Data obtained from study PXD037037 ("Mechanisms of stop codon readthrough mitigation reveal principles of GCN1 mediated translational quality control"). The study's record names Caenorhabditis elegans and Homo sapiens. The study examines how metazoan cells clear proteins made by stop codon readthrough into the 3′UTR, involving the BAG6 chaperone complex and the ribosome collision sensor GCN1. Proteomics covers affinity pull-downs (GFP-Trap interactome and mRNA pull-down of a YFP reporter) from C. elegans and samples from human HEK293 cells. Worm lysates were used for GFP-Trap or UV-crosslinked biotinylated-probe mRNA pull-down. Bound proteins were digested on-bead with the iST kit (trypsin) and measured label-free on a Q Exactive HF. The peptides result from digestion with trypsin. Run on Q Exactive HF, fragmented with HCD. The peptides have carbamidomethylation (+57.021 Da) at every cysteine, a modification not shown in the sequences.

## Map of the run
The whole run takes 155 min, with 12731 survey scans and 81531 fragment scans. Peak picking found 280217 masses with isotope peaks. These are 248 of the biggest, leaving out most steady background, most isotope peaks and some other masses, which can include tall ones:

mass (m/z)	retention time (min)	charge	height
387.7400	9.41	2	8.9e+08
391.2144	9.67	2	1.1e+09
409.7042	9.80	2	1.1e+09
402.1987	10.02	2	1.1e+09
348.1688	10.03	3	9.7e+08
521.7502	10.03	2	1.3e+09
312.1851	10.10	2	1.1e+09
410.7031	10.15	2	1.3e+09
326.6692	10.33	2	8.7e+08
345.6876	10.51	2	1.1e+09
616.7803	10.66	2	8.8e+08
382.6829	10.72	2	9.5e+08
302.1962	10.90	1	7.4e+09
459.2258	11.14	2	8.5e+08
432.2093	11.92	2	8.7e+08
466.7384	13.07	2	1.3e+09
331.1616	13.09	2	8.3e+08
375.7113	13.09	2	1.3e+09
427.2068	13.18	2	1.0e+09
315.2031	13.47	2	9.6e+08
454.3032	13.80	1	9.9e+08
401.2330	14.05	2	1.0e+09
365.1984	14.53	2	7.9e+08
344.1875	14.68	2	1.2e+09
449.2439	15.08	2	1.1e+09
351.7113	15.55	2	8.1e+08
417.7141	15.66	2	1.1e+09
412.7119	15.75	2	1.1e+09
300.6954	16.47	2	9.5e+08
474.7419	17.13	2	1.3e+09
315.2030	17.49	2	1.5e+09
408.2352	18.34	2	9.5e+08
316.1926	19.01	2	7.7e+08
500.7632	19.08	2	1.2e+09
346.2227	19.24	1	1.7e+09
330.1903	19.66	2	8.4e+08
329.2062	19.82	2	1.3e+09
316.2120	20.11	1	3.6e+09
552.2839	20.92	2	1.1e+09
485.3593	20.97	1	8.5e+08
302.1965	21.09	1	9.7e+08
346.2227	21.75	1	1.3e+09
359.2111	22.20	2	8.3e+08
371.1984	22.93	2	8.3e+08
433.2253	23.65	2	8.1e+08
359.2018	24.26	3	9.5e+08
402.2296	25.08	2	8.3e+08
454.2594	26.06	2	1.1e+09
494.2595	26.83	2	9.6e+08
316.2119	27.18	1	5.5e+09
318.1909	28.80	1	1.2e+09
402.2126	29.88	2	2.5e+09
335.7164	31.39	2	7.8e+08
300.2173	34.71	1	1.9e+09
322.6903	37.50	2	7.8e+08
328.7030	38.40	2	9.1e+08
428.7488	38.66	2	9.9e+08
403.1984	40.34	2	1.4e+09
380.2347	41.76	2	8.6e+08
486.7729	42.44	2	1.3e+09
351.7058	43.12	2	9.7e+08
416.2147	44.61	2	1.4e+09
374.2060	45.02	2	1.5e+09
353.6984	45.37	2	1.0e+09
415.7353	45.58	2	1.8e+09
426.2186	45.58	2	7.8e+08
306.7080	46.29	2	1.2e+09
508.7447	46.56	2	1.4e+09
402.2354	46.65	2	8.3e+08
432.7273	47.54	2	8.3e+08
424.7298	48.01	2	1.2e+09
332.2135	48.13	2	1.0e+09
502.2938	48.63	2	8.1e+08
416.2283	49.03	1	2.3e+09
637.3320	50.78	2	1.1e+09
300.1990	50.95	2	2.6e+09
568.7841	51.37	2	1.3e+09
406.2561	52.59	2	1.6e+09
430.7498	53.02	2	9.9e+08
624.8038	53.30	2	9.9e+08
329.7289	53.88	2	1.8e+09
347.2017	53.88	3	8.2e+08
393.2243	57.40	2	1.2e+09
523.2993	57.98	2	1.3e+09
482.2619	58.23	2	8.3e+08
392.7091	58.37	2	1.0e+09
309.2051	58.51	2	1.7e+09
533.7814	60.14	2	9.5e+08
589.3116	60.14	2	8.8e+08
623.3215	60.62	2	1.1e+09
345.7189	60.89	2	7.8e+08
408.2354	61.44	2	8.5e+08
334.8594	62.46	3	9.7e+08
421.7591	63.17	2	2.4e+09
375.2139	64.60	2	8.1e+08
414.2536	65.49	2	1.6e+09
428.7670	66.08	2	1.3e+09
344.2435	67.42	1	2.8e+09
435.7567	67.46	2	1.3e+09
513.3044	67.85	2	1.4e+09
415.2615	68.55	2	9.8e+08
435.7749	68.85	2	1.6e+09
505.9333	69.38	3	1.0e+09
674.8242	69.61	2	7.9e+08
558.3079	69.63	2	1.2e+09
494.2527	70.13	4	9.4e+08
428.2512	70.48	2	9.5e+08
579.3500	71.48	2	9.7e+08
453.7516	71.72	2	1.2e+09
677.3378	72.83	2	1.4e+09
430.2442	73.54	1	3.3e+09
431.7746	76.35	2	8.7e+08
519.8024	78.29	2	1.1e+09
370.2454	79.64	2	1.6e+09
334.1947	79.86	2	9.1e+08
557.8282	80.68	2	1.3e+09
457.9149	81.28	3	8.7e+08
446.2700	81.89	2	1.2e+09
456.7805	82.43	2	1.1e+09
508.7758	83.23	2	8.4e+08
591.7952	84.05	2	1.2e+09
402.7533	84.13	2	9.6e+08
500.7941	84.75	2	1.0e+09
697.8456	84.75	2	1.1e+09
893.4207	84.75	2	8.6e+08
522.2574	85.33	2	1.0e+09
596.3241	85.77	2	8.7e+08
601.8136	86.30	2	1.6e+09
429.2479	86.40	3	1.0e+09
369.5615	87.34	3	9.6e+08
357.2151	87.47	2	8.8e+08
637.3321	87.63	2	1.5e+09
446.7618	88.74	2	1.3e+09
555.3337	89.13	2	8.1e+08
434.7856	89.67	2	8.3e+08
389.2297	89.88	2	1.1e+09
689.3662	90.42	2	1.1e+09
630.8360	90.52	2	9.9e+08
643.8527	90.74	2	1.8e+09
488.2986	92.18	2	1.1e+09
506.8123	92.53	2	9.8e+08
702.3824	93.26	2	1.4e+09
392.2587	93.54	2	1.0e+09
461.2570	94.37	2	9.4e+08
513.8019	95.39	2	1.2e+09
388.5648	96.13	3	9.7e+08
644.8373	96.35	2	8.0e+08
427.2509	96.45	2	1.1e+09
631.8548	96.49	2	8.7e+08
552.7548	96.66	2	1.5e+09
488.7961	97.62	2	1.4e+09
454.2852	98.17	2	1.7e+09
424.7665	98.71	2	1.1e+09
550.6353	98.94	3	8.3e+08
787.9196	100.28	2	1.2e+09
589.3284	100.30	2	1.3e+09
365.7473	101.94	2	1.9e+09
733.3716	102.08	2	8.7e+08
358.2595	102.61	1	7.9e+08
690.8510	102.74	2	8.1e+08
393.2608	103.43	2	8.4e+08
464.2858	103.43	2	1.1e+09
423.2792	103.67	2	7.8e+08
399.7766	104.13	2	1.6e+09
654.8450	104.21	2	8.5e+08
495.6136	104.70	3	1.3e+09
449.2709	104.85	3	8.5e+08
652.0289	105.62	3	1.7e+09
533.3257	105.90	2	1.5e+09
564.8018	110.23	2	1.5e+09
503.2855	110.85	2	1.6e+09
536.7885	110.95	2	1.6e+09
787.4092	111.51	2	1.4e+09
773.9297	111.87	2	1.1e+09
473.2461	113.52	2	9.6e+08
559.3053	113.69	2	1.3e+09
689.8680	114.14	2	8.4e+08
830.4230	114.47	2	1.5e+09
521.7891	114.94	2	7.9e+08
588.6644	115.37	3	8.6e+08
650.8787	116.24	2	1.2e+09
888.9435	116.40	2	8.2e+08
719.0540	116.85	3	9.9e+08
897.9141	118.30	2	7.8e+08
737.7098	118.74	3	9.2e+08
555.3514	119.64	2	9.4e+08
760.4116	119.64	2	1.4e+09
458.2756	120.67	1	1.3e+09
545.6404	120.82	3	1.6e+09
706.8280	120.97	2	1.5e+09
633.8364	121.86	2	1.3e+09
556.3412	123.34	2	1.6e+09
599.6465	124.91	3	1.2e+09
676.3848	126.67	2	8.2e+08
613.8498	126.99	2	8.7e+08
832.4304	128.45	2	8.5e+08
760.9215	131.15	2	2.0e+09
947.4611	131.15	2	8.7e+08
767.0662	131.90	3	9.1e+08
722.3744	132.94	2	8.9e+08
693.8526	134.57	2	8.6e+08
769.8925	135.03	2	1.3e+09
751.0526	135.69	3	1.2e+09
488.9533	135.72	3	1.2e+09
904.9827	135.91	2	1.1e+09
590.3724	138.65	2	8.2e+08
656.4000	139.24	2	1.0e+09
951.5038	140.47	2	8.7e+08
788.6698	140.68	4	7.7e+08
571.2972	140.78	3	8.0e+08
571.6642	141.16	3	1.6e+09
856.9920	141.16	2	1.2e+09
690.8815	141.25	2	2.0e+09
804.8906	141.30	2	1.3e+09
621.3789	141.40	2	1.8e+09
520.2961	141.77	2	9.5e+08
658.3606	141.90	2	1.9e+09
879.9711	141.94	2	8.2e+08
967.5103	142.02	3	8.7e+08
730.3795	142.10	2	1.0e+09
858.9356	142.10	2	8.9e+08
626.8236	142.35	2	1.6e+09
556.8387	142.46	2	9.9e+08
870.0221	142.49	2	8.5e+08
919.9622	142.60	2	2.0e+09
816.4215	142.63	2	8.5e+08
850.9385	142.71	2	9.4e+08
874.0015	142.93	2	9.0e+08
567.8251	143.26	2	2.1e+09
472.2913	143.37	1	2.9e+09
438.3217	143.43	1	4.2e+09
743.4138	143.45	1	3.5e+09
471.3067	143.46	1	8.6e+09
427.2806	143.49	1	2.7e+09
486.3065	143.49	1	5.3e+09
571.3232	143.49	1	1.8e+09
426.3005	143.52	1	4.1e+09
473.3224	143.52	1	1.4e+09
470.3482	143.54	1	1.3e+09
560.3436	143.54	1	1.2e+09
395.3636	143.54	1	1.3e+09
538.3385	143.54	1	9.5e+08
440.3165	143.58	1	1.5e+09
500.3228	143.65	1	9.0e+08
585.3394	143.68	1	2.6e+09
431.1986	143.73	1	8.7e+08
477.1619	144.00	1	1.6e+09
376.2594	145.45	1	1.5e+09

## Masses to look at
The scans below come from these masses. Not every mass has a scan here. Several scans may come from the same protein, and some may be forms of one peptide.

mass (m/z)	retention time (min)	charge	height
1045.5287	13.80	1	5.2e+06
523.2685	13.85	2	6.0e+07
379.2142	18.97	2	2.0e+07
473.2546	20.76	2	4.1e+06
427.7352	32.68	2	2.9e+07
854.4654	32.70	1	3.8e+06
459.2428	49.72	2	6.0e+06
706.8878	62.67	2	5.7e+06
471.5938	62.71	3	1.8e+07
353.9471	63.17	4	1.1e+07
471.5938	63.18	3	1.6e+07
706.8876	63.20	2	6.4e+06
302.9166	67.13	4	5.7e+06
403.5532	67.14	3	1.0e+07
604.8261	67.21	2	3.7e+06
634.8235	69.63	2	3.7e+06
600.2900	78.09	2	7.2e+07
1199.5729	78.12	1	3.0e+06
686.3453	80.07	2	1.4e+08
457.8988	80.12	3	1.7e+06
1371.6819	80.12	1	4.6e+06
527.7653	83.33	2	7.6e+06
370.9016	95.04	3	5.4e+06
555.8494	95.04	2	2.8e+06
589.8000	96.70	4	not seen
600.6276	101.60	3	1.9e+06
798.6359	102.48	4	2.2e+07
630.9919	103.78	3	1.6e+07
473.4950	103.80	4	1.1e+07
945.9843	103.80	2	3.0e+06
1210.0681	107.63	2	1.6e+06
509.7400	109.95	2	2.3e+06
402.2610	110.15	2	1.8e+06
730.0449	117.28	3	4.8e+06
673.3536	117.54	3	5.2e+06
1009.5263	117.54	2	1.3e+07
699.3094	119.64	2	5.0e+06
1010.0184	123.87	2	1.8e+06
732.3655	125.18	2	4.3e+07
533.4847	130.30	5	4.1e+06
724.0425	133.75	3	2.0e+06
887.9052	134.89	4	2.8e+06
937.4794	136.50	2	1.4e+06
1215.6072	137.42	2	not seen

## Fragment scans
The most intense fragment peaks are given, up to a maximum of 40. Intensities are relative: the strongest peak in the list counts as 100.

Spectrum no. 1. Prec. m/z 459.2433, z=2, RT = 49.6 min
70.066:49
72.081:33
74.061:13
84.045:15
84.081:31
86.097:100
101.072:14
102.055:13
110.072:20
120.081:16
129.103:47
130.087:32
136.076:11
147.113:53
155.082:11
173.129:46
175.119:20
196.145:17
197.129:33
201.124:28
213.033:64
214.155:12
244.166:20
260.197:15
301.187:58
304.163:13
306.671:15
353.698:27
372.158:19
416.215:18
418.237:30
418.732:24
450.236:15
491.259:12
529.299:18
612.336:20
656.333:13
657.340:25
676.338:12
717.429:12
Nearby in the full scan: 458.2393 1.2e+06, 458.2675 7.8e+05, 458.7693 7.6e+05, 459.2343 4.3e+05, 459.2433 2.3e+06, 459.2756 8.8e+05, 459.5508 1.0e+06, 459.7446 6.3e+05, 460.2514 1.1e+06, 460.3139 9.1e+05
Fragment matches: 147.113 y1, 244.166 y2, 301.187 y3, 416.215 y4, 529.299 y5, 676.338 y6, 129.103 y1-H2O, 130.087 y1-NH3, 612.336 y6-CH4SO, 372.158 b3-NH3, 101.072 a1, 214.155 a2, 450.236 p-H2O(2+), 155.082 int. GP, 70.066 immonium P, 84.045 immonium Q-NH3, 84.081 immonium K-NH3, 86.097 immonium L/I
Assignment: QLM(+15.99)LDGPK, confident

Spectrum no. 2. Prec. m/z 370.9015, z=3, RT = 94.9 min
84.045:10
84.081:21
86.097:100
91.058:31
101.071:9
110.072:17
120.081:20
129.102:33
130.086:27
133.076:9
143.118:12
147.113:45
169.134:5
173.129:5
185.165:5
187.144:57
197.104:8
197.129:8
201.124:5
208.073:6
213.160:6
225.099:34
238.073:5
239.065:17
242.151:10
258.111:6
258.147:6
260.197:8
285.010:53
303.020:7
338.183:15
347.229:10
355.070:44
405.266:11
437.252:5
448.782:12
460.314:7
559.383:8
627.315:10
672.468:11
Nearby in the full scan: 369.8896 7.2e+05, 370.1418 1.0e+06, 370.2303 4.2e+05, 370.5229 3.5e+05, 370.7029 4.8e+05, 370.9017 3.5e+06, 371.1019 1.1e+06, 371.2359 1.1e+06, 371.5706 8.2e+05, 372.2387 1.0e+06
Fragment matches: 147.113 y1, 260.197 y2, 347.229 y3, 460.314 y4, 559.383 y5, 672.468 y6, 405.266 y7(2+), 448.782 y8(2+), 129.102 y1-H2O, 130.086 y1-NH3, 197.129 b2-H2O, 187.144 a2, 173.129 int. IS-CO, 185.165 int. LV-CO, 197.104 int. SH-CO, 201.124 int. IS, 213.160 int. LV, 225.099 int. SH, 338.183 int. ISH, 437.252 int. SHLV, 84.081 immonium K-NH3, 86.097 immonium L/I, 110.072 immonium H
Assignment: TISHLVLSLK, confident

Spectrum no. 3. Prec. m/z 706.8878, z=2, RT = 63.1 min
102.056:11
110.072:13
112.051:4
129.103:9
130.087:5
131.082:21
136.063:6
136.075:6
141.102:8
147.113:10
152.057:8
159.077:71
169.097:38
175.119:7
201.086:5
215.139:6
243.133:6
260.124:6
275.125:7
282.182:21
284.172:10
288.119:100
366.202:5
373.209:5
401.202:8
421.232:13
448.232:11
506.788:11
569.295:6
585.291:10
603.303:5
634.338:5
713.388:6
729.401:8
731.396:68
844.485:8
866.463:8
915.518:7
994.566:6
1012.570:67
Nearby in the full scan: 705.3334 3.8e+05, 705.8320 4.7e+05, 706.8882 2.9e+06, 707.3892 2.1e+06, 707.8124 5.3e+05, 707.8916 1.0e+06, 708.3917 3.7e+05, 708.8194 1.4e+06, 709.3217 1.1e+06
Fragment matches: 147.113 y1, 284.172 y2, 421.232 y3, 634.338 y6, 731.396 y7, 366.202 y7(2+), 844.485 y8, 915.518 y9, 1012.570 y10, 506.788 y10(2+), 159.077 b2, 288.119 b3, 401.202 b4, 569.295 b6, 129.103 y1-H2O, 130.087 y1-NH3, 131.082 a2, 260.124 a3, 373.209 a4, 141.102 int. PA-CO, 169.097 int. PA, 201.086 int. AE, 215.139 int. EL-CO, 243.133 int. EL, 275.125 int. HH, 282.182 int. LPA, 448.232 int. PGGVH, 585.291 int. PGGVHH, 102.056 immonium E, 110.072 immonium H
Assignment: SAELPALPGGVHHK, confident

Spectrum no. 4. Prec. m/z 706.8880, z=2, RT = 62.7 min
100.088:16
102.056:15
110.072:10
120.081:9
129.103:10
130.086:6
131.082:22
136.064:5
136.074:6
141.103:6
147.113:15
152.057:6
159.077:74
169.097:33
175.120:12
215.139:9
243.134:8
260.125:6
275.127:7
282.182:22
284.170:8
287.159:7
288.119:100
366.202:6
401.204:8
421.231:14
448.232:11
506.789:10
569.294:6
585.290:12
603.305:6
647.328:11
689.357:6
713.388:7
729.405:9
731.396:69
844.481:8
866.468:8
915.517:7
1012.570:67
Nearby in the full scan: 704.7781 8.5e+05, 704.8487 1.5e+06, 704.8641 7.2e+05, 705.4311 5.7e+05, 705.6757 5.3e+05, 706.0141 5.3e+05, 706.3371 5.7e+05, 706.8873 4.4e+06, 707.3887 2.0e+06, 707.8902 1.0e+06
The same precursor as scan 3 and at about the same time. The peaks in common include scan 3's y2, y3, y7, y7(2+), y8, y9, y10 and y10(2+).
Fragment matches: 147.113 y1, 284.170 y2, 421.231 y3, 731.396 y7, 366.202 y7(2+), 844.481 y8, 915.517 y9, 1012.570 y10, 506.789 y10(2+), 159.077 b2, 288.119 b3, 401.204 b4, 569.294 b6, 129.103 y1-H2O, 130.086 y1-NH3, 131.082 a2, 260.125 a3, 141.103 int. PA-CO, 169.097 int. PA, 215.139 int. EL-CO, 243.134 int. EL, 275.127 int. HH, 282.182 int. LPA, 448.232 int. PGGVH, 585.290 int. PGGVHH, 102.056 immonium E, 110.072 immonium H
Assignment: SAELPALPGGVHHK, confident

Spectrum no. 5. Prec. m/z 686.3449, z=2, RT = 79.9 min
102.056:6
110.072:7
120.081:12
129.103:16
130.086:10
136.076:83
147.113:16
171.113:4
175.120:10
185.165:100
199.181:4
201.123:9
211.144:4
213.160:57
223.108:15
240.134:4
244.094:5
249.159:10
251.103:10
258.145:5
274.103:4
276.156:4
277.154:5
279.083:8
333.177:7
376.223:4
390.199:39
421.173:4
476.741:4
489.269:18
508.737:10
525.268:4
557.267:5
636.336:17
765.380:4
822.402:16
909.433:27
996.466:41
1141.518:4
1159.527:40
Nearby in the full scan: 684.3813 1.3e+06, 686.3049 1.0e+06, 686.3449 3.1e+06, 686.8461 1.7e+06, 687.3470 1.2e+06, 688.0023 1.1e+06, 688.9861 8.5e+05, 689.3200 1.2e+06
Fragment matches: 147.113 y1, 276.156 y2, 333.177 y3, 390.199 y4, 489.269 y5, 636.336 y6, 765.380 y7, 822.402 y8, 909.433 y9, 996.466 y10, 1159.527 y11, 213.160 b2, 376.223 b3, 129.103 y1-H2O, 130.086 y1-NH3, 258.145 y2-H2O, 1141.518 y11-H2O, 185.165 a2, 223.108 int. YS-CO, 244.094 int. GGE, 249.159 int. LY-CO, 251.103 int. YS, 274.103 int. SGE, 277.154 int. LY, 421.173 int. SGEF, 102.056 immonium E, 120.081 immonium F, 136.076 immonium Y
Assignment: VLYSSGEFVGGEK, confident

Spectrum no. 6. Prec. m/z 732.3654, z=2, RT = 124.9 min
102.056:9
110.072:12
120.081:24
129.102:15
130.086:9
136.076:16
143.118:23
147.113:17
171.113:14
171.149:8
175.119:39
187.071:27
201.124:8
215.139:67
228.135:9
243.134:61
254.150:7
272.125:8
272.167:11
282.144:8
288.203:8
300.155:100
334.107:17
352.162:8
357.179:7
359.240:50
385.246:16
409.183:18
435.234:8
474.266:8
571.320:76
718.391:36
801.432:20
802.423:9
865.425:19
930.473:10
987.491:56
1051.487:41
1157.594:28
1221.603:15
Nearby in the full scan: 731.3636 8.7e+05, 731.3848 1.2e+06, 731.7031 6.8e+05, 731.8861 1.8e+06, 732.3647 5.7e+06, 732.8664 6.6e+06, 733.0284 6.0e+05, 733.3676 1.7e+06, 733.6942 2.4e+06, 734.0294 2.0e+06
Fragment matches: 175.119 y1, 288.203 y2, 359.240 y3, 474.266 y4, 571.320 y5, 718.391 y6, 865.425 y7, 1051.487 y9, 1221.603 y11, 243.134 b2, 300.155 b3, 801.432 y7-CH4SO, 930.473 y8-CH4SO, 987.491 y9-CH4SO, 1157.594 y11-CH4SO, 282.144 b3-H2O, 215.139 a2, 143.118 int. GL-CO, 171.113 int. GL, 187.071 int. EG, 228.135 int. GLG, 334.107 int. GEM(+15.99), 357.179 int. EGLG, 102.056 immonium E, 120.081 immonium F
Assignment: IEGLGEM(+15.99)FPDALR, confident

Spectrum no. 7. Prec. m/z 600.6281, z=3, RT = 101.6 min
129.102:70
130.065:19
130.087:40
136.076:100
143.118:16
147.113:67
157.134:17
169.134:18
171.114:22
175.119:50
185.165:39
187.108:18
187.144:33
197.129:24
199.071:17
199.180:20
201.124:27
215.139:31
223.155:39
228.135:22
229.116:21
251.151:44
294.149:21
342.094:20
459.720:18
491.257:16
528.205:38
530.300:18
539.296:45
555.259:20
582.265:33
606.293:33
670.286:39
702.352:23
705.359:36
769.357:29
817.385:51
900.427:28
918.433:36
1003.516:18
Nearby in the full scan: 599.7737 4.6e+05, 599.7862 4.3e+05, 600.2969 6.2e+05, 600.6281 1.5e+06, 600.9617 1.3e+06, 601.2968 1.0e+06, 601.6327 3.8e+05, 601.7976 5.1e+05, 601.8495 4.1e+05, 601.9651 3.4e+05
Fragment matches: 147.113 y1, 294.149 y2, 555.259 y4, 670.286 y5, 769.357 y6, 539.296 b5, 702.352 b6, 817.385 b7, 918.433 b8, 459.720 b8(2+), 129.102 y1-H2O, 130.087 y1-NH3, 606.293 y5-CH4SO, 705.359 y6-CH4SO, 900.427 b8-H2O, 187.144 int. TL-CO, 197.129 int. TL-H2O, 215.139 int. TL, 136.076 immonium Y
Assignment: VRGPEYDTLVDNFM(+15.99)K, confident

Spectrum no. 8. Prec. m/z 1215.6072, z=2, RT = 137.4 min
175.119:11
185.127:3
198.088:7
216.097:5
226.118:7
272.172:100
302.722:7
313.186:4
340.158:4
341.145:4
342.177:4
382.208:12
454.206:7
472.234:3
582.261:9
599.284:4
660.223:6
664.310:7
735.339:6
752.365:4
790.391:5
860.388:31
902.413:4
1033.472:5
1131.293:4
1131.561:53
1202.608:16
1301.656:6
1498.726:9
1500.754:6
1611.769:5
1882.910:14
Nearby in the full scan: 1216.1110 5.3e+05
Fragment matches: 175.119 y1, 272.172 y2, 790.391 y6, 1131.561 y9, 1202.608 y10, 1301.656 y11, 1882.910 y16, 185.127 b2, 313.186 b3, 382.208 b4-H2O, 198.088 int. QS-H2O, 216.097 int. QS, 226.118 int. PQ, 342.177 int. NQV, 454.206 int. PQNN, 582.261 int. PQNNQ
Assignment: AIQSFPQNNQVAPPFQQFDPR via the M+1 peak, fairly confident

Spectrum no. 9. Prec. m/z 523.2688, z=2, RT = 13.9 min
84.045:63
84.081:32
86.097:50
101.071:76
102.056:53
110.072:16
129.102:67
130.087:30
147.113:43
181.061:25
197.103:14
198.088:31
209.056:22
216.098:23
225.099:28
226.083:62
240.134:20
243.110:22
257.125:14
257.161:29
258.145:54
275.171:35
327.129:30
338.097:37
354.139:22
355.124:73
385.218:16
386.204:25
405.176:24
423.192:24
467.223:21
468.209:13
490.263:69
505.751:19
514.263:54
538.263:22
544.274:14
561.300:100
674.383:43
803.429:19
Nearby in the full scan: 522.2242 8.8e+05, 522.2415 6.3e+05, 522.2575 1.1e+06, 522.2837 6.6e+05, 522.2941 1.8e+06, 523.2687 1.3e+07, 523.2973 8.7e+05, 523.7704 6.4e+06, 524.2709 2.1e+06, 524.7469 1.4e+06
Fragment matches: 147.113 y1, 275.171 y2, 490.263 y4, 561.300 y5, 674.383 y6, 803.429 y7, 243.110 b2, 129.102 y1-H2O, 130.087 y1-NH3, 257.161 y2-H2O, 258.145 y2-NH3, 385.218 y3-H2O, 386.204 y3-NH3, 544.274 y5-NH3, 225.099 b2-H2O, 226.083 b2-NH3, 354.139 b3-H2O, 355.124 b3-NH3, 467.223 b4-H2O, 468.209 b4-NH3, 538.263 b5-H2O, 101.071 a1, 514.263 p-H2O(2+), 198.088 int. SQ-H2O, 216.098 int. SQ, 257.125 int. QQ, 84.045 immonium E-H2O, 84.081 immonium K-NH3, 86.097 immonium L/I, 102.056 immonium E
Assignment: QNELASQQK, confident

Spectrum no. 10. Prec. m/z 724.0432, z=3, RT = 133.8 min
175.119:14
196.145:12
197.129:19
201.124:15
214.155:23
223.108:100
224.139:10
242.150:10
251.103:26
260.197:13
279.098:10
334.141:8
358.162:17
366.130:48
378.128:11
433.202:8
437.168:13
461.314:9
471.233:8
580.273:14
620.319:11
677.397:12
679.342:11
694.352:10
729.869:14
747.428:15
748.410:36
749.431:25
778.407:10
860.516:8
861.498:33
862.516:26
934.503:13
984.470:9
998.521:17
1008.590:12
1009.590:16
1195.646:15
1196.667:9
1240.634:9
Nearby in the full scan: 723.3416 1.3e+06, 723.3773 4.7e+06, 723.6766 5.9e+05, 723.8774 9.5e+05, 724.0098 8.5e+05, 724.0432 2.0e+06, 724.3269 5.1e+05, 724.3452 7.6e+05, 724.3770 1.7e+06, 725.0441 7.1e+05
Fragment matches: 175.119 y1, 620.319 y5, 998.521 y8, 1240.634 y10, 694.352 y11(2+), 729.869 y12(2+), 242.150 b2, 224.139 b2-H2O, 214.155 a2
Assignment: QLLEDIAFNQHIQSMQVR, fairly confident

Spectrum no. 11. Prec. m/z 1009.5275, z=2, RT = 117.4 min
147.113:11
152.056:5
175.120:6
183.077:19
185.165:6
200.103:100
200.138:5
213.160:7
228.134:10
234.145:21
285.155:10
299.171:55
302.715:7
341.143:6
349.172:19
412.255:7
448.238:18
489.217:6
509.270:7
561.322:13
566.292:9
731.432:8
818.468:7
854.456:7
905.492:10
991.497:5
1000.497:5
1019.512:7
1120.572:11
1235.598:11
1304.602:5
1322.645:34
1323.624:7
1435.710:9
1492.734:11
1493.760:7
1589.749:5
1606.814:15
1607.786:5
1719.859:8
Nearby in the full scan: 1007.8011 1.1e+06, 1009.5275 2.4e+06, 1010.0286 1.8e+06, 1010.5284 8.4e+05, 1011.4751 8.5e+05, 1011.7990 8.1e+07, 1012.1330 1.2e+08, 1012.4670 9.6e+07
Fragment matches: 147.113 y1, 234.145 y2, 349.172 y3, 448.238 y4, 561.322 y5, 731.432 y7, 818.468 y8, 905.492 y9, 1120.572 y11, 1235.598 y12, 1322.645 y13, 1435.710 y14, 1492.734 y15, 1606.814 y16, 1719.859 y17, 200.103 b2, 299.171 b3, 412.255 b4, 1589.749 y16-NH3, 183.077 b2-NH3, 509.270 b5-NH3, 566.292 b6-NH3, 185.165 int. VL-CO, 200.138 int. QV-CO, 213.160 int. VL, 228.134 int. QV, 285.155 int. LNG
Assignment: AQVLNGLSDTNSSGLLVDSK, confident

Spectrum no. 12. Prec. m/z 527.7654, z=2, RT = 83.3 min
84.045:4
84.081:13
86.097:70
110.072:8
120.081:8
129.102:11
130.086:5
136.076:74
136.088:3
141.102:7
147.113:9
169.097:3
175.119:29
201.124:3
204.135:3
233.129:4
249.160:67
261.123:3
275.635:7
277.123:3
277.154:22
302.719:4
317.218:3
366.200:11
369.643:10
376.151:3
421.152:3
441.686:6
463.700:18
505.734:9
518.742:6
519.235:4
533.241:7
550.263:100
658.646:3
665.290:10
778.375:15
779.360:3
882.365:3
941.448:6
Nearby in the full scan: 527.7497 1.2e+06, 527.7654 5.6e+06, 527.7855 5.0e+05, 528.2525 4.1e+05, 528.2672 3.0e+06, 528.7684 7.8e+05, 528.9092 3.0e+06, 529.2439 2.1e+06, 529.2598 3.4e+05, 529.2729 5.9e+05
Fragment matches: 175.119 y1, 550.263 y4, 275.635 y4(2+), 665.290 y5, 778.375 y6, 277.154 b2, 533.241 y4-NH3, 249.160 a2, 233.129 int. PY-CO, 261.123 int. PY, 376.151 int. DPY, 86.097 immonium L/I, 136.076 immonium Y
Assignment: LYIDPYDR, confident

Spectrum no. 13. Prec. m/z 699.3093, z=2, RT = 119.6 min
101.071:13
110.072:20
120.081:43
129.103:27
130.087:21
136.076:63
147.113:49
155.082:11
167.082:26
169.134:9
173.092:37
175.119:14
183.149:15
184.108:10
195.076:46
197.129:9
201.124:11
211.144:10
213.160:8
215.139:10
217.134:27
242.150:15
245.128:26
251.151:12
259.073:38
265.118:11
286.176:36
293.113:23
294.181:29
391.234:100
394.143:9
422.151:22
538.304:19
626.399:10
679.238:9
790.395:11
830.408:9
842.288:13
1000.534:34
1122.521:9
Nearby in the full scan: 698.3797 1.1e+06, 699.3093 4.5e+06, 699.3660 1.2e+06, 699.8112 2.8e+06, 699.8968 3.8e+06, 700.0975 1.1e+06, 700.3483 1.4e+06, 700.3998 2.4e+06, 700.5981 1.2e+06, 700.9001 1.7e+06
Fragment matches: 147.113 y1, 294.181 y2, 391.234 y3, 538.304 y4, 830.408 y6, 1122.521 y8, 129.103 y1-H2O, 130.087 y1-NH3, 259.073 b2-NH3, 679.238 b5-H2O, 101.071 a1, 217.134 int. FP-CO, 245.128 int. FP, 265.118 int. YE-CO, 293.113 int. YE, 120.081 immonium F, 136.076 immonium Y
Assignment: QM(+15.99)YEEYFPFK, confident

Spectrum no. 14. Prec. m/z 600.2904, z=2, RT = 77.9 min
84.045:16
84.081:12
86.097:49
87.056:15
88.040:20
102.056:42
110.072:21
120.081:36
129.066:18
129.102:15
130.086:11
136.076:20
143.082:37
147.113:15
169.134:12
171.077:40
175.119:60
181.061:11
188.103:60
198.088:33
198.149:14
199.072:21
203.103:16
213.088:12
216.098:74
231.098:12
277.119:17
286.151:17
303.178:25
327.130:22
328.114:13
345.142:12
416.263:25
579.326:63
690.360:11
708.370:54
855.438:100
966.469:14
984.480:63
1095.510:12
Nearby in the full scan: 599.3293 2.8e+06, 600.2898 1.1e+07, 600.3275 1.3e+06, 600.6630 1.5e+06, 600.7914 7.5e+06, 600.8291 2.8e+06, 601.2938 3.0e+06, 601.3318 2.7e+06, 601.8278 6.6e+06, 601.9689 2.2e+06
Fragment matches: 175.119 y1, 303.178 y2, 416.263 y3, 579.326 y4, 708.370 y5, 855.438 y6, 984.480 y7, 216.098 b2, 345.142 b3, 286.151 y2-NH3, 690.360 y5-H2O, 966.469 y7-H2O, 198.088 b2-H2O, 199.072 b2-NH3, 327.130 b3-H2O, 328.114 b3-NH3, 87.056 a1, 188.103 a2, 203.103 int. TE-CO, 213.088 int. TE-H2O, 231.098 int. TE, 277.119 int. EF, 84.045 immonium E-H2O, 86.097 immonium L/I, 102.056 immonium E, 120.081 immonium F, 136.076 immonium Y
Assignment: NTEFEYLQR, confident

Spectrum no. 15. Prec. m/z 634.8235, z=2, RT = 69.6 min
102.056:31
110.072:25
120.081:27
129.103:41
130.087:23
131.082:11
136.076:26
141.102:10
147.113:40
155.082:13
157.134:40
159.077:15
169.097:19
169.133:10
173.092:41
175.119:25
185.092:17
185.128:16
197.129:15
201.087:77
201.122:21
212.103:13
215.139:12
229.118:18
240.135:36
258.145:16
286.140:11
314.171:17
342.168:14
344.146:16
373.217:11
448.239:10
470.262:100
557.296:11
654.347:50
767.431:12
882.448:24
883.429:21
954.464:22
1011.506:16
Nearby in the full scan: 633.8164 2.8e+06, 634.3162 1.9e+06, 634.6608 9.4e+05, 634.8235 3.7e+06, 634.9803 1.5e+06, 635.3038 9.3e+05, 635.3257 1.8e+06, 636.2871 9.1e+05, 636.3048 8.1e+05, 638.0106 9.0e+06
Fragment matches: 147.113 y1, 470.262 y4, 557.296 y5, 654.347 y6, 767.431 y7, 1011.506 y9, 159.077 b2, 258.145 b3, 129.103 y1-H2O, 130.087 y1-NH3, 240.135 b3-H2O, 131.082 a2, 344.146 int. VED, 102.056 immonium E
Assignment: GTVEDLPSPPEK, confident

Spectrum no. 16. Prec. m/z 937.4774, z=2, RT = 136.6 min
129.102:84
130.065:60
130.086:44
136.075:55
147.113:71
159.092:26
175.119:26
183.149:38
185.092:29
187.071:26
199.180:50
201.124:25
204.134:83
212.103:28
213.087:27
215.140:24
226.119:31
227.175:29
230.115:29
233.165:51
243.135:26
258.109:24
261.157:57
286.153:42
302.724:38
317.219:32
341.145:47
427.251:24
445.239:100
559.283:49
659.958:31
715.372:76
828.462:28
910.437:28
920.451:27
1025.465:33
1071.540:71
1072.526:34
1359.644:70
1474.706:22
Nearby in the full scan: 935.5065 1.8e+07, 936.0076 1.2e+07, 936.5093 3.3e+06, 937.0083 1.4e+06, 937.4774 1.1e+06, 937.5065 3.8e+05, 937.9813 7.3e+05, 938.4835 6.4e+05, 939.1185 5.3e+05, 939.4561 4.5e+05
Fragment matches: 147.113 y1, 445.239 y4, 559.283 y5, 715.372 y7, 828.462 y8, 1071.540 y10, 261.157 b2, 129.102 y1-H2O, 130.086 y1-NH3, 233.165 a2, 159.092 immonium W
Assignment: IFEGENIGWIGVNPSNK, fairly confident

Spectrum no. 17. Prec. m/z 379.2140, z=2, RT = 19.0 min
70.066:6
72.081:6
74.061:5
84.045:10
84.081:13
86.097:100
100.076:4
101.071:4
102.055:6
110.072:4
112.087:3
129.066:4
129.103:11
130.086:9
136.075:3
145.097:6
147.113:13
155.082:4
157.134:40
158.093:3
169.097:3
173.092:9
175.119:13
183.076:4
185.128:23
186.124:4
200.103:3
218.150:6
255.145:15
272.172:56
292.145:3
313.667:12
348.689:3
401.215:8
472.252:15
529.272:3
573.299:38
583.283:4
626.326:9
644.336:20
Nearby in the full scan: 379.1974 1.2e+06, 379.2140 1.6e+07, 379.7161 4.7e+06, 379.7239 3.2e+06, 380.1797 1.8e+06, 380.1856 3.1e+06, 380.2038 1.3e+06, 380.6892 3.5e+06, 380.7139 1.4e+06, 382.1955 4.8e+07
Fragment matches: 175.119 y1, 272.172 y2, 401.215 y3, 472.252 y4, 573.299 y5, 644.336 y6, 185.128 b2, 158.093 y1-NH3, 255.145 y2-NH3, 626.326 y6-H2O, 313.667 y6-H2O(2+), 157.134 a2, 145.097 int. AT-CO, 155.082 int. AT-H2O, 173.092 int. AT, 70.066 immonium P, 74.061 immonium T, 84.045 immonium E-H2O, 86.097 immonium L/I, 102.055 immonium E, 112.087 immonium R-NH3
Assignment: LATAEPR, confident

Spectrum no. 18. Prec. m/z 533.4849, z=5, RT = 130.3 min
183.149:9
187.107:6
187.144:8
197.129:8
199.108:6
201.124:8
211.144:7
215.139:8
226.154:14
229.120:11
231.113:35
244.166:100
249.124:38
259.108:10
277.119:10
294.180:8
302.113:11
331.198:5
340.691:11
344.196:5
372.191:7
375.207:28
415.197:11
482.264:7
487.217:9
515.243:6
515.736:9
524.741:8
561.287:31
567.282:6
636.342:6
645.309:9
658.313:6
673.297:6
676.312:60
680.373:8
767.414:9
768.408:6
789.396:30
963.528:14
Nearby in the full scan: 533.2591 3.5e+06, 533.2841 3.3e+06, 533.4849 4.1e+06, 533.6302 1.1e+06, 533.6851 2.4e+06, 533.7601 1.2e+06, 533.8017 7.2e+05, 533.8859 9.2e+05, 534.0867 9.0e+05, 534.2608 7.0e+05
Fragment matches: 680.373 y6, 340.691 y6(2+), 767.414 y7, 963.528 y9, 482.264 y9(2+), 229.120 b2, 249.124 b6(3+), 524.741 b9(2+), 645.309 b12(2+), 567.282 b16(3+), 375.207 y7-H2O(2+), 515.736 b9-H2O(2+), 201.124 a2
Assignment: IDEHHLESSLAGVPTLPVSPLDHAK via the M+1 peak, fairly confident

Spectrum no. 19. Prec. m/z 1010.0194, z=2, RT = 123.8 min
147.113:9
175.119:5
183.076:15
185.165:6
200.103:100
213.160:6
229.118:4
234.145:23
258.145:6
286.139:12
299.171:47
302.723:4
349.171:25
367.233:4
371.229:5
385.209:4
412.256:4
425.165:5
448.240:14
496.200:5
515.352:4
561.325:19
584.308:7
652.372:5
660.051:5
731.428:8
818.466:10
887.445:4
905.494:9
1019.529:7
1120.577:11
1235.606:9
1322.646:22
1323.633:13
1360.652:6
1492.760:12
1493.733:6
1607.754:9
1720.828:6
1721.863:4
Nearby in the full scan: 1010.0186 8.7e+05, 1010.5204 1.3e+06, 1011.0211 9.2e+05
Against scan 11, the neutral mass is about 0.98 Da heavier. The peaks in common include scan 11's y5, y7, y8, y9, y11, y12, y13 and y15.
Fragment matches: 147.113 y1, 234.145 y2, 349.171 y3, 448.240 y4, 561.325 y5, 731.428 y7, 818.466 y8, 905.494 y9, 1019.529 y10, 1120.577 y11, 1235.606 y12, 1322.646 y13, 1492.760 y15, 1607.754 y16, 200.103 b2, 299.171 b3, 412.256 b4, 584.308 b6, 183.076 b2-NH3, 185.165 int. VL-CO, 213.160 int. VL, 229.118 int. LN(+0.98), 258.145 int. GLS, 286.139 int. LN(+0.98)G, 371.229 int. SGLL, 385.209 int. VLN(+0.98)G
Assignment: AQVLN(+0.98)GLSDTNSSGLLVDSK, fairly confident

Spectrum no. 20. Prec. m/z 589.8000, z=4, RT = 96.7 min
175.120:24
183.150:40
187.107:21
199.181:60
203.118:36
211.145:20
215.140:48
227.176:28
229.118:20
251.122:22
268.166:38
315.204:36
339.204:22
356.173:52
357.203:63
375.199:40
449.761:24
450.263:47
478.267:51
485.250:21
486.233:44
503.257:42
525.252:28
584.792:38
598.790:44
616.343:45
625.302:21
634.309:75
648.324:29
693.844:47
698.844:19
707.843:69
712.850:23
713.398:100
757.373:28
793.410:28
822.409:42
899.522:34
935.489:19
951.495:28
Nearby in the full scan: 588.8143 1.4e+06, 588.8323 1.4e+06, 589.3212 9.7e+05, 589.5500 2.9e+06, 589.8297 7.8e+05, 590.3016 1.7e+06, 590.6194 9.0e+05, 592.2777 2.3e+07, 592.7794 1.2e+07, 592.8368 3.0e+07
Fragment matches: 375.199 y3, 503.257 y4, 616.343 y5, 713.398 y6, 357.203 y6(2+), 356.173 b3, 634.309 b11(2+), 707.843 b12(2+), 757.373 b13(2+), 485.250 y4-H2O, 486.233 y4-NH3, 625.302 b11-H2O(2+), 698.844 b12-H2O(2+), 183.150 int. PL-CO, 211.145 int. PL, 229.118 int. VE, 339.204 int. PLQ
Assignment: FAHGEEELRPTFVEPLQNNK via the M+1 peak, fairly confident

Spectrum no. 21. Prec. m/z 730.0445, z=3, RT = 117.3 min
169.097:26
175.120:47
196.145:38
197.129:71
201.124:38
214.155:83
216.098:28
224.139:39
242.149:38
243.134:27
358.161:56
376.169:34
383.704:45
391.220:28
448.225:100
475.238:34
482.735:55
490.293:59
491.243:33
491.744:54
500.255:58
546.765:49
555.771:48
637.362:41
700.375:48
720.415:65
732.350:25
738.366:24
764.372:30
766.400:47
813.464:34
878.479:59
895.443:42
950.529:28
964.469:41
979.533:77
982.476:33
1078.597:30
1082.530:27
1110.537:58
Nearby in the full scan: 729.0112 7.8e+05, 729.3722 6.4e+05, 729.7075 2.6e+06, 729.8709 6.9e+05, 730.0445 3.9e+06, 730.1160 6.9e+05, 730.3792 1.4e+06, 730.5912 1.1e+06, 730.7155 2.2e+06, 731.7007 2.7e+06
Fragment matches: 175.120 y1, 764.372 y6, 242.149 b2, 700.375 y6-CH4SO, 964.469 y16-NH3(2+), 224.139 b2-H2O, 766.400 b7-NH3, 214.155 a2
Assignment: QLLEDIAFNQHIQSM(+15.99)QVR via the M+2 peak, tentative

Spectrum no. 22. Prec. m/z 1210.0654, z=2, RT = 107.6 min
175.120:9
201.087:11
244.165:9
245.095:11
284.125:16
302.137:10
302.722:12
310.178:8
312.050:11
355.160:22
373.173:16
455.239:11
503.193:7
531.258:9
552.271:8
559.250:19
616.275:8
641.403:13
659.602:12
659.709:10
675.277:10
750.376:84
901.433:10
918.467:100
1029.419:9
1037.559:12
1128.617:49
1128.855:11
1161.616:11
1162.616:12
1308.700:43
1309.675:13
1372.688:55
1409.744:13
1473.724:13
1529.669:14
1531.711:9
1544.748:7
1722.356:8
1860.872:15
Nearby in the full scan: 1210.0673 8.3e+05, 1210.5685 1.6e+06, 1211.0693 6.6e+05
Fragment matches: 310.178 y2, 552.271 y4, 750.376 y6, 918.467 y8, 1128.617 y10, 1372.688 y12, 1473.724 y13, 1544.748 y14, 1860.872 y18, 201.087 b2, 302.137 b3, 373.173 b4, 559.250 b5, 616.275 b6, 901.433 y8-NH3, 1308.700 y12-CH4SO, 1409.744 y13-CH4SO, 284.125 b3-H2O, 355.160 b4-H2O, 1029.419 b11-H2O, 531.258 a5, 245.095 int. PM(+15.99)
Assignment: AETAWGSGDATPM(+15.99)PLPAPTNQYK, confident

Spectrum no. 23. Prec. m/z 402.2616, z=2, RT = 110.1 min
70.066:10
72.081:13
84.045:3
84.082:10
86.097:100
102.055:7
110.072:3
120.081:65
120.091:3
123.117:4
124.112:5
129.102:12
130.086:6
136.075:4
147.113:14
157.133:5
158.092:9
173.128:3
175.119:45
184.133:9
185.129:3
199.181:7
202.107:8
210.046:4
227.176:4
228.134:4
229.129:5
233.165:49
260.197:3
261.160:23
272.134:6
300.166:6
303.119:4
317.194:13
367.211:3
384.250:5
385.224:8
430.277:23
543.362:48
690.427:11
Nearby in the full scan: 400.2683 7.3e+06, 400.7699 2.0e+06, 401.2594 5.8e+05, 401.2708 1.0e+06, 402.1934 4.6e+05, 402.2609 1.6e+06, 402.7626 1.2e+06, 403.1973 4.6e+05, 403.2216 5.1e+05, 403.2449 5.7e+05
Fragment matches: 175.119 y1, 317.194 y3, 430.277 y4, 543.362 y5, 690.427 y6, 261.160 b2, 158.092 y1-NH3, 229.129 y2-NH3, 300.166 y3-NH3, 233.165 a2, 157.133 int. LA-CO, 185.129 int. LA, 199.181 int. LL-CO, 227.176 int. LL, 86.097 immonium L/I, 120.081 immonium F
Assignment: LFLLAAR, confident

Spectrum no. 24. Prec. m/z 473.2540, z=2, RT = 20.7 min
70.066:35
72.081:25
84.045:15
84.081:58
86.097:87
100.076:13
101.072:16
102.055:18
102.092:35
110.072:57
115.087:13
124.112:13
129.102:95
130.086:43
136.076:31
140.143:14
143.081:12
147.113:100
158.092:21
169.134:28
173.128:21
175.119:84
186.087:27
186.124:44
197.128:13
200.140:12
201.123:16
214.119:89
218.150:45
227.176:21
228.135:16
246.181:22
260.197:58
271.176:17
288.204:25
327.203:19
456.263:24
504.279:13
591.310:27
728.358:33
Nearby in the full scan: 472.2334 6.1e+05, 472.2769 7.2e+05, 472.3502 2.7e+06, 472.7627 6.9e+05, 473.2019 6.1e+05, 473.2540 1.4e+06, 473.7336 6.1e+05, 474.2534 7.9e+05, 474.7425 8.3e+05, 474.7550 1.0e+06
Fragment matches: nothing assigned
Assignment: unknown

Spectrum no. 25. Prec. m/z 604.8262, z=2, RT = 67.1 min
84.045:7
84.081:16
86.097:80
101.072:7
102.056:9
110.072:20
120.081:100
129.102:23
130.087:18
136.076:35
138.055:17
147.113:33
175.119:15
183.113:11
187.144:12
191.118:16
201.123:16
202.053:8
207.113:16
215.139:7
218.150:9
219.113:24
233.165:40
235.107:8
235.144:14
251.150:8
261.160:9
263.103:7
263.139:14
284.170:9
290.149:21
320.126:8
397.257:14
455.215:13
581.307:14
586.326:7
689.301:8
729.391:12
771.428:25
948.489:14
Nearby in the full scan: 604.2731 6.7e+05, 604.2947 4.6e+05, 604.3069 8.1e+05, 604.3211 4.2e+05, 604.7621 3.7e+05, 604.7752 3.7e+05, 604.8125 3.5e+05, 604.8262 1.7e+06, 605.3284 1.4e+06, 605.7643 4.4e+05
Fragment matches: 147.113 y1, 397.257 y3, 948.489 y8, 261.160 b2, 129.102 y1-H2O, 130.087 y1-NH3, 233.165 a2, 235.107 int. FD-CO, 251.150 int. LH, 263.103 int. FD, 84.081 immonium K-NH3, 86.097 immonium L/I, 110.072 immonium H, 120.081 immonium F
Assignment: LFDADLHHIK, fairly confident

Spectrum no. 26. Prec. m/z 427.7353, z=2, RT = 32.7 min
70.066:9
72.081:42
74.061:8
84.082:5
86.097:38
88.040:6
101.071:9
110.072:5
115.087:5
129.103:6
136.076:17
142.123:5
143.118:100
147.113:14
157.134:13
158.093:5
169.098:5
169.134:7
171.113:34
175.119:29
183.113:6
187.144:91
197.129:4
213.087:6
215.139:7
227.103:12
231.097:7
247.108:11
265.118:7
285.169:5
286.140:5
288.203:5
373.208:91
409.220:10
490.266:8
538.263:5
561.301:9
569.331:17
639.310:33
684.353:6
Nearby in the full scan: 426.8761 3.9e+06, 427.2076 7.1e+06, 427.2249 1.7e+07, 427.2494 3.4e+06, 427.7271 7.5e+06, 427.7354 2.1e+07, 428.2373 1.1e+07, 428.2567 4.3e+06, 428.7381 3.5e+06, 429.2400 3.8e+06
Fragment matches: 147.113 y1, 373.208 y3, 569.331 y5, 285.169 y5(2+), 684.353 y6, 171.113 b2, 286.140 b3, 129.103 y1-H2O, 561.301 b6-H2O, 143.118 a2, 169.134 int. PV-CO, 197.129 int. PV, 213.087 int. DP, 227.103 int. PE, 70.066 immonium P, 72.081 immonium V, 84.082 immonium K-NH3, 88.040 immonium D
Assignment: AVDPVPEK, fairly confident

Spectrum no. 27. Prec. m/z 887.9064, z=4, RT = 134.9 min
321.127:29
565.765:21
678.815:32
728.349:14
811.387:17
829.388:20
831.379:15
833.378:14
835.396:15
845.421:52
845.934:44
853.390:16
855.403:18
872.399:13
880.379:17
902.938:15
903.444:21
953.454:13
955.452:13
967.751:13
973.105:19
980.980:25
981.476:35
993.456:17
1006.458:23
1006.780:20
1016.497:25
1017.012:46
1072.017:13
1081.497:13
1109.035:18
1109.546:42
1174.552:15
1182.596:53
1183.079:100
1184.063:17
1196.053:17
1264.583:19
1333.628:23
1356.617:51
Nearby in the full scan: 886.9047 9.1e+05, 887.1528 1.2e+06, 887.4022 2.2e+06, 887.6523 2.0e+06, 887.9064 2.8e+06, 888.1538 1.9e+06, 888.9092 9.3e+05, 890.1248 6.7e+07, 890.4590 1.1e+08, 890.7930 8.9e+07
Fragment matches: nothing assigned
Assignment: no confident match

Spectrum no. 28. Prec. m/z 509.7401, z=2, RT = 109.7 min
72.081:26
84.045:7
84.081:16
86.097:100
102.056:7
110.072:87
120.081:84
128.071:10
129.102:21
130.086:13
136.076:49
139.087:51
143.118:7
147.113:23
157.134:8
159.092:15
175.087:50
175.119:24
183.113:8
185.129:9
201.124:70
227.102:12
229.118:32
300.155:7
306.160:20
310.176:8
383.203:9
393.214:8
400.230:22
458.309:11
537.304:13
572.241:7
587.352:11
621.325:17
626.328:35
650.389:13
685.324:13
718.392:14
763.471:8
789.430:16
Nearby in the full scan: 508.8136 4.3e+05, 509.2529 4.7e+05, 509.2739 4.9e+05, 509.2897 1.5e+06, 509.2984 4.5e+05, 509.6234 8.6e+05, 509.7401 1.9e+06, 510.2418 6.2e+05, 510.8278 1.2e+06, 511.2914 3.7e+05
Fragment matches: 147.113 y1, 310.176 y2, 572.241 y4, 685.324 y5, 129.102 y1-H2O, 130.086 y1-NH3, 393.214 y3-CH4SO, 621.325 y5-CH4SO, 306.160 a2, 84.081 immonium K-NH3, 86.097 immonium L/I, 120.081 immonium F, 136.076 immonium Y, 159.092 immonium W
Assignment: FWLDM(+15.99)YK, confident

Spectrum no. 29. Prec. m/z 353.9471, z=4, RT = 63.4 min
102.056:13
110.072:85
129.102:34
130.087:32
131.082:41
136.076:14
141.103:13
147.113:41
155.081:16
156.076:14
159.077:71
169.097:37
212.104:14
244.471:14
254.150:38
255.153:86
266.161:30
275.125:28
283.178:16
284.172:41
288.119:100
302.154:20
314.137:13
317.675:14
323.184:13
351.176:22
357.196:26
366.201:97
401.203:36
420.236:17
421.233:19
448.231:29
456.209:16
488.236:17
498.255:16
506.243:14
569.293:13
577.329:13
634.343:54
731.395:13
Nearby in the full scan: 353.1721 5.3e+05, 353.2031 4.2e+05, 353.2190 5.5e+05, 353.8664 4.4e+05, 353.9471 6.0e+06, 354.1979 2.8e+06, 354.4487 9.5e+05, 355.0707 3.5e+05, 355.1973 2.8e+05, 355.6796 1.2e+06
Same neutral mass as scan 3, at another charge and at about the same time. The peaks in common include that scan's b4, b6, y1, y2, y3, y6, y7 and y7(2+).
Fragment matches: 147.113 y1, 284.172 y2, 421.233 y3, 634.343 y6, 317.675 y6(2+), 731.395 y7, 366.201 y7(2+), 244.471 y7(3+), 159.077 b2, 288.119 b3, 401.203 b4, 498.255 b5, 569.293 b6, 129.102 y1-H2O, 130.087 y1-NH3, 266.161 y2-H2O, 131.082 a2, 141.103 int. PA-CO, 155.081 int. PG, 169.097 int. PA, 212.104 int. PGG, 275.125 int. HH, 351.176 int. GGVH, 448.231 int. PGGVH, 102.056 immonium E, 110.072 immonium H
Assignment: SAELPALPGGVHHK, confident

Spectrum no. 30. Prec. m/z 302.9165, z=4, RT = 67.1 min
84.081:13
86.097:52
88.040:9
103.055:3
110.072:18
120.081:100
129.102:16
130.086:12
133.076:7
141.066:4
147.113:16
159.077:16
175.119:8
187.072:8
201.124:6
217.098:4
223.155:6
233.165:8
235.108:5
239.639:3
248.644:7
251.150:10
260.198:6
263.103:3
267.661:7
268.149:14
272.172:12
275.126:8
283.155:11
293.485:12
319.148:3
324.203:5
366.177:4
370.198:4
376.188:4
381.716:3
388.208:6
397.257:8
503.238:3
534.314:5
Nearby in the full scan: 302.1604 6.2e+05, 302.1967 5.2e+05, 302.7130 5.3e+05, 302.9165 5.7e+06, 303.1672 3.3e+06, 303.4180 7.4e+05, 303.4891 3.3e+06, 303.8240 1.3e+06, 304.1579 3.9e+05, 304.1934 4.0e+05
Fragment matches: 147.113 y1, 260.198 y2, 397.257 y3, 534.314 y4, 267.661 y4(2+), 324.203 y5(2+), 381.716 y6(2+), 376.188 b3, 129.102 y1-H2O, 130.086 y1-NH3, 233.165 a2, 159.077 int. DA-CO, 187.072 int. DA, 223.155 int. LH-CO, 235.108 int. FD-CO, 251.150 int. LH, 263.103 int. FD, 275.126 int. HH, 366.177 int. DLH, 388.208 int. LHH, 503.238 int. DLHH, 84.081 immonium K-NH3, 86.097 immonium L/I, 88.040 immonium D, 110.072 immonium H, 120.081 immonium F
Assignment: LFDADLHHIK, confident

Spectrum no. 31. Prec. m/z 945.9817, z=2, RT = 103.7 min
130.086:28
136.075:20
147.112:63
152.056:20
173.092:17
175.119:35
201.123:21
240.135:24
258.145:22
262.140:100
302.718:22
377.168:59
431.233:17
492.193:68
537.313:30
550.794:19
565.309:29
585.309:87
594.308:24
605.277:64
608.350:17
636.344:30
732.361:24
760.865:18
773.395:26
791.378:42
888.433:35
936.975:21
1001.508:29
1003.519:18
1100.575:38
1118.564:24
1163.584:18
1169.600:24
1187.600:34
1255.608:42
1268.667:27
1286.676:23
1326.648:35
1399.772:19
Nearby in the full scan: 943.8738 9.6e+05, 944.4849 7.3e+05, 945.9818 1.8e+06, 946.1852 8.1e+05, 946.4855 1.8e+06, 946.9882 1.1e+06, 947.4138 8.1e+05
Fragment matches: 147.112 y1, 262.140 y2, 377.168 y3, 492.193 y4, 605.277 y5, 791.378 y7, 1003.519 y9, 1118.564 y10, 1255.608 y11, 1326.648 y12, 732.361 y13(2+), 760.865 y14(2+), 201.123 b2, 258.145 b3, 565.309 b6, 636.344 b7, 773.395 b8, 888.433 b9, 1001.508 b10, 1100.575 b11, 550.794 b11(2+), 1187.600 b12, 594.308 b12(2+), 1286.676 b13, 1399.772 b14, 130.086 y1-NH3, 240.135 b3-H2O, 1169.600 b12-H2O, 585.309 b12-H2O(2+), 1268.667 b13-H2O, 537.313 a6, 608.350 a7, 936.975 p-H2O(2+)
Assignment: LSGLGHAHDLVSVIDDDK, confident

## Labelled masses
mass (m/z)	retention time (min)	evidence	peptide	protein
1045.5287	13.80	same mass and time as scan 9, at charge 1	QNELASQQK	ndua-7
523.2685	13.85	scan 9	QNELASQQK	ndua-7
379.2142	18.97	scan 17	LATAEPR	eelo-2
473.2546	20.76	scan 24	not assigned	-
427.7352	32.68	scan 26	AVDPVPEK	pgl-1
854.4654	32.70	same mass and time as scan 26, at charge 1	AVDPVPEK	pgl-1
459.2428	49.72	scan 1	QLM(+15.99)LDGPK	pgl-1
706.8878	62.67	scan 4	SAELPALPGGVHHK	ndua-7
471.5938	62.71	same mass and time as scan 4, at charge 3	SAELPALPGGVHHK	ndua-7
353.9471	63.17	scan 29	SAELPALPGGVHHK	ndua-7
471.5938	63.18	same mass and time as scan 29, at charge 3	SAELPALPGGVHHK	ndua-7
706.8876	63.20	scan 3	SAELPALPGGVHHK	ndua-7
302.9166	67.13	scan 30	LFDADLHHIK	eelo-2
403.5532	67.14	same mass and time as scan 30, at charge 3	LFDADLHHIK	eelo-2
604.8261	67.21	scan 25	LFDADLHHIK	eelo-2
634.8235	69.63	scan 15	GTVEDLPSPPEK	Malectin domain-containing protein (Q95QG1)
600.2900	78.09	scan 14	NTEFEYLQR	ndua-7
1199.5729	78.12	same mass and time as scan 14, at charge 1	NTEFEYLQR	ndua-7
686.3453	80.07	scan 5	VLYSSGEFVGGEK	ndua-7
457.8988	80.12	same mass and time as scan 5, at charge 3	VLYSSGEFVGGEK	ndua-7
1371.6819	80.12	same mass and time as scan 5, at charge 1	VLYSSGEFVGGEK	ndua-7
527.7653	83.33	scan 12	LYIDPYDR	eelo-2
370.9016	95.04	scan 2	TISHLVLSLK	ruvb-1
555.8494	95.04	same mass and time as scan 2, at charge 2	TISHLVLSLK	ruvb-1
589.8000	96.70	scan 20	FAHGEEELRPTFVEPLQNNK via the M+1 peak	oma-1
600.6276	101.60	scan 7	VRGPEYDTLVDNFM(+15.99)K	men-1
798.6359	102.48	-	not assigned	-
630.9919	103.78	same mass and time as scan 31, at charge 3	LSGLGHAHDLVSVIDDDK	pgl-1
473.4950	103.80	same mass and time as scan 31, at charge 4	LSGLGHAHDLVSVIDDDK	pgl-1
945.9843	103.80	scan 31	LSGLGHAHDLVSVIDDDK	pgl-1
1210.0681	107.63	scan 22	AETAWGSGDATPM(+15.99)PLPAPTNQYK	pgl-1
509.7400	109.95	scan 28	FWLDM(+15.99)YK	eelo-2
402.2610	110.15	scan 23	LFLLAAR	men-1 (or a close relative)
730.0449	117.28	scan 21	QLLEDIAFNQHIQSM(+15.99)QVR via the M+2 peak (only a guess)	oma-1, if the peptide is right
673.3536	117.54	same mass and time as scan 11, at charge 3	AQVLNGLSDTNSSGLLVDSK	pgl-1
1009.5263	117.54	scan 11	AQVLNGLSDTNSSGLLVDSK	pgl-1
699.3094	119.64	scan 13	QM(+15.99)YEEYFPFK	eelo-2
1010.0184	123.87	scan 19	AQVLN(+0.98)GLSDTNSSGLLVDSK	pgl-1
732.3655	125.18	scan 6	IEGLGEM(+15.99)FPDALR	tomm-22
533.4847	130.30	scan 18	IDEHHLESSLAGVPTLPVSPLDHAK via the M+1 peak	oma-1
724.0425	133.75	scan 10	QLLEDIAFNQHIQSMQVR	oma-1
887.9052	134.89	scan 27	not assigned	-
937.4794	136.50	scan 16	IFEGENIGWIGVNPSNK	elpc-1
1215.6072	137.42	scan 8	AIQSFPQNNQVAPPFQQFDPR via the M+1 peak	oma-1

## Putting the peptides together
- Scans 1, 11, 19, 22, 26 and 31: 5 peptides of Guanyl-specific ribonuclease pgl-1 (pgl-1, Q9TZQ3). These scans cover residues 99-116, 206-213, 491-510, 543-550 and 626-648 of its 730 residues.
- Scans 3, 4, 5, 9, 14 and 29: 4 peptides of NADH dehydrogenase [ubiquinone] 1 alpha subcomplex subunit 7 (ndua-7, O02267). These scans cover residues 66-79, 99-111 and 143-160 of its 168 residues.
- Scans 7 and 23: 2 peptides of Malic enzyme (men-1, Q9U296). These scans cover residues 254-268 and 515-521 of its 620 residues. 1 of the peptides could also come from a close relative.
- Scans 8, 10, 18 and 20: 4 peptides of CCCH-type zinc finger protein oma-1 (oma-1, G5EC86). These scans cover residues 11-35, 62-100 and 135-154 of its 407 residues. Scan 21 may belong here too.
- Scans 12, 13, 17, 25, 28 and 30: 5 peptides of Peptidase M3A/M3B catalytic domain-containing protein (eelo-2, O62512). These scans cover residues 82-88, 158-167, 484-491 and 650-666 of its 772 residues.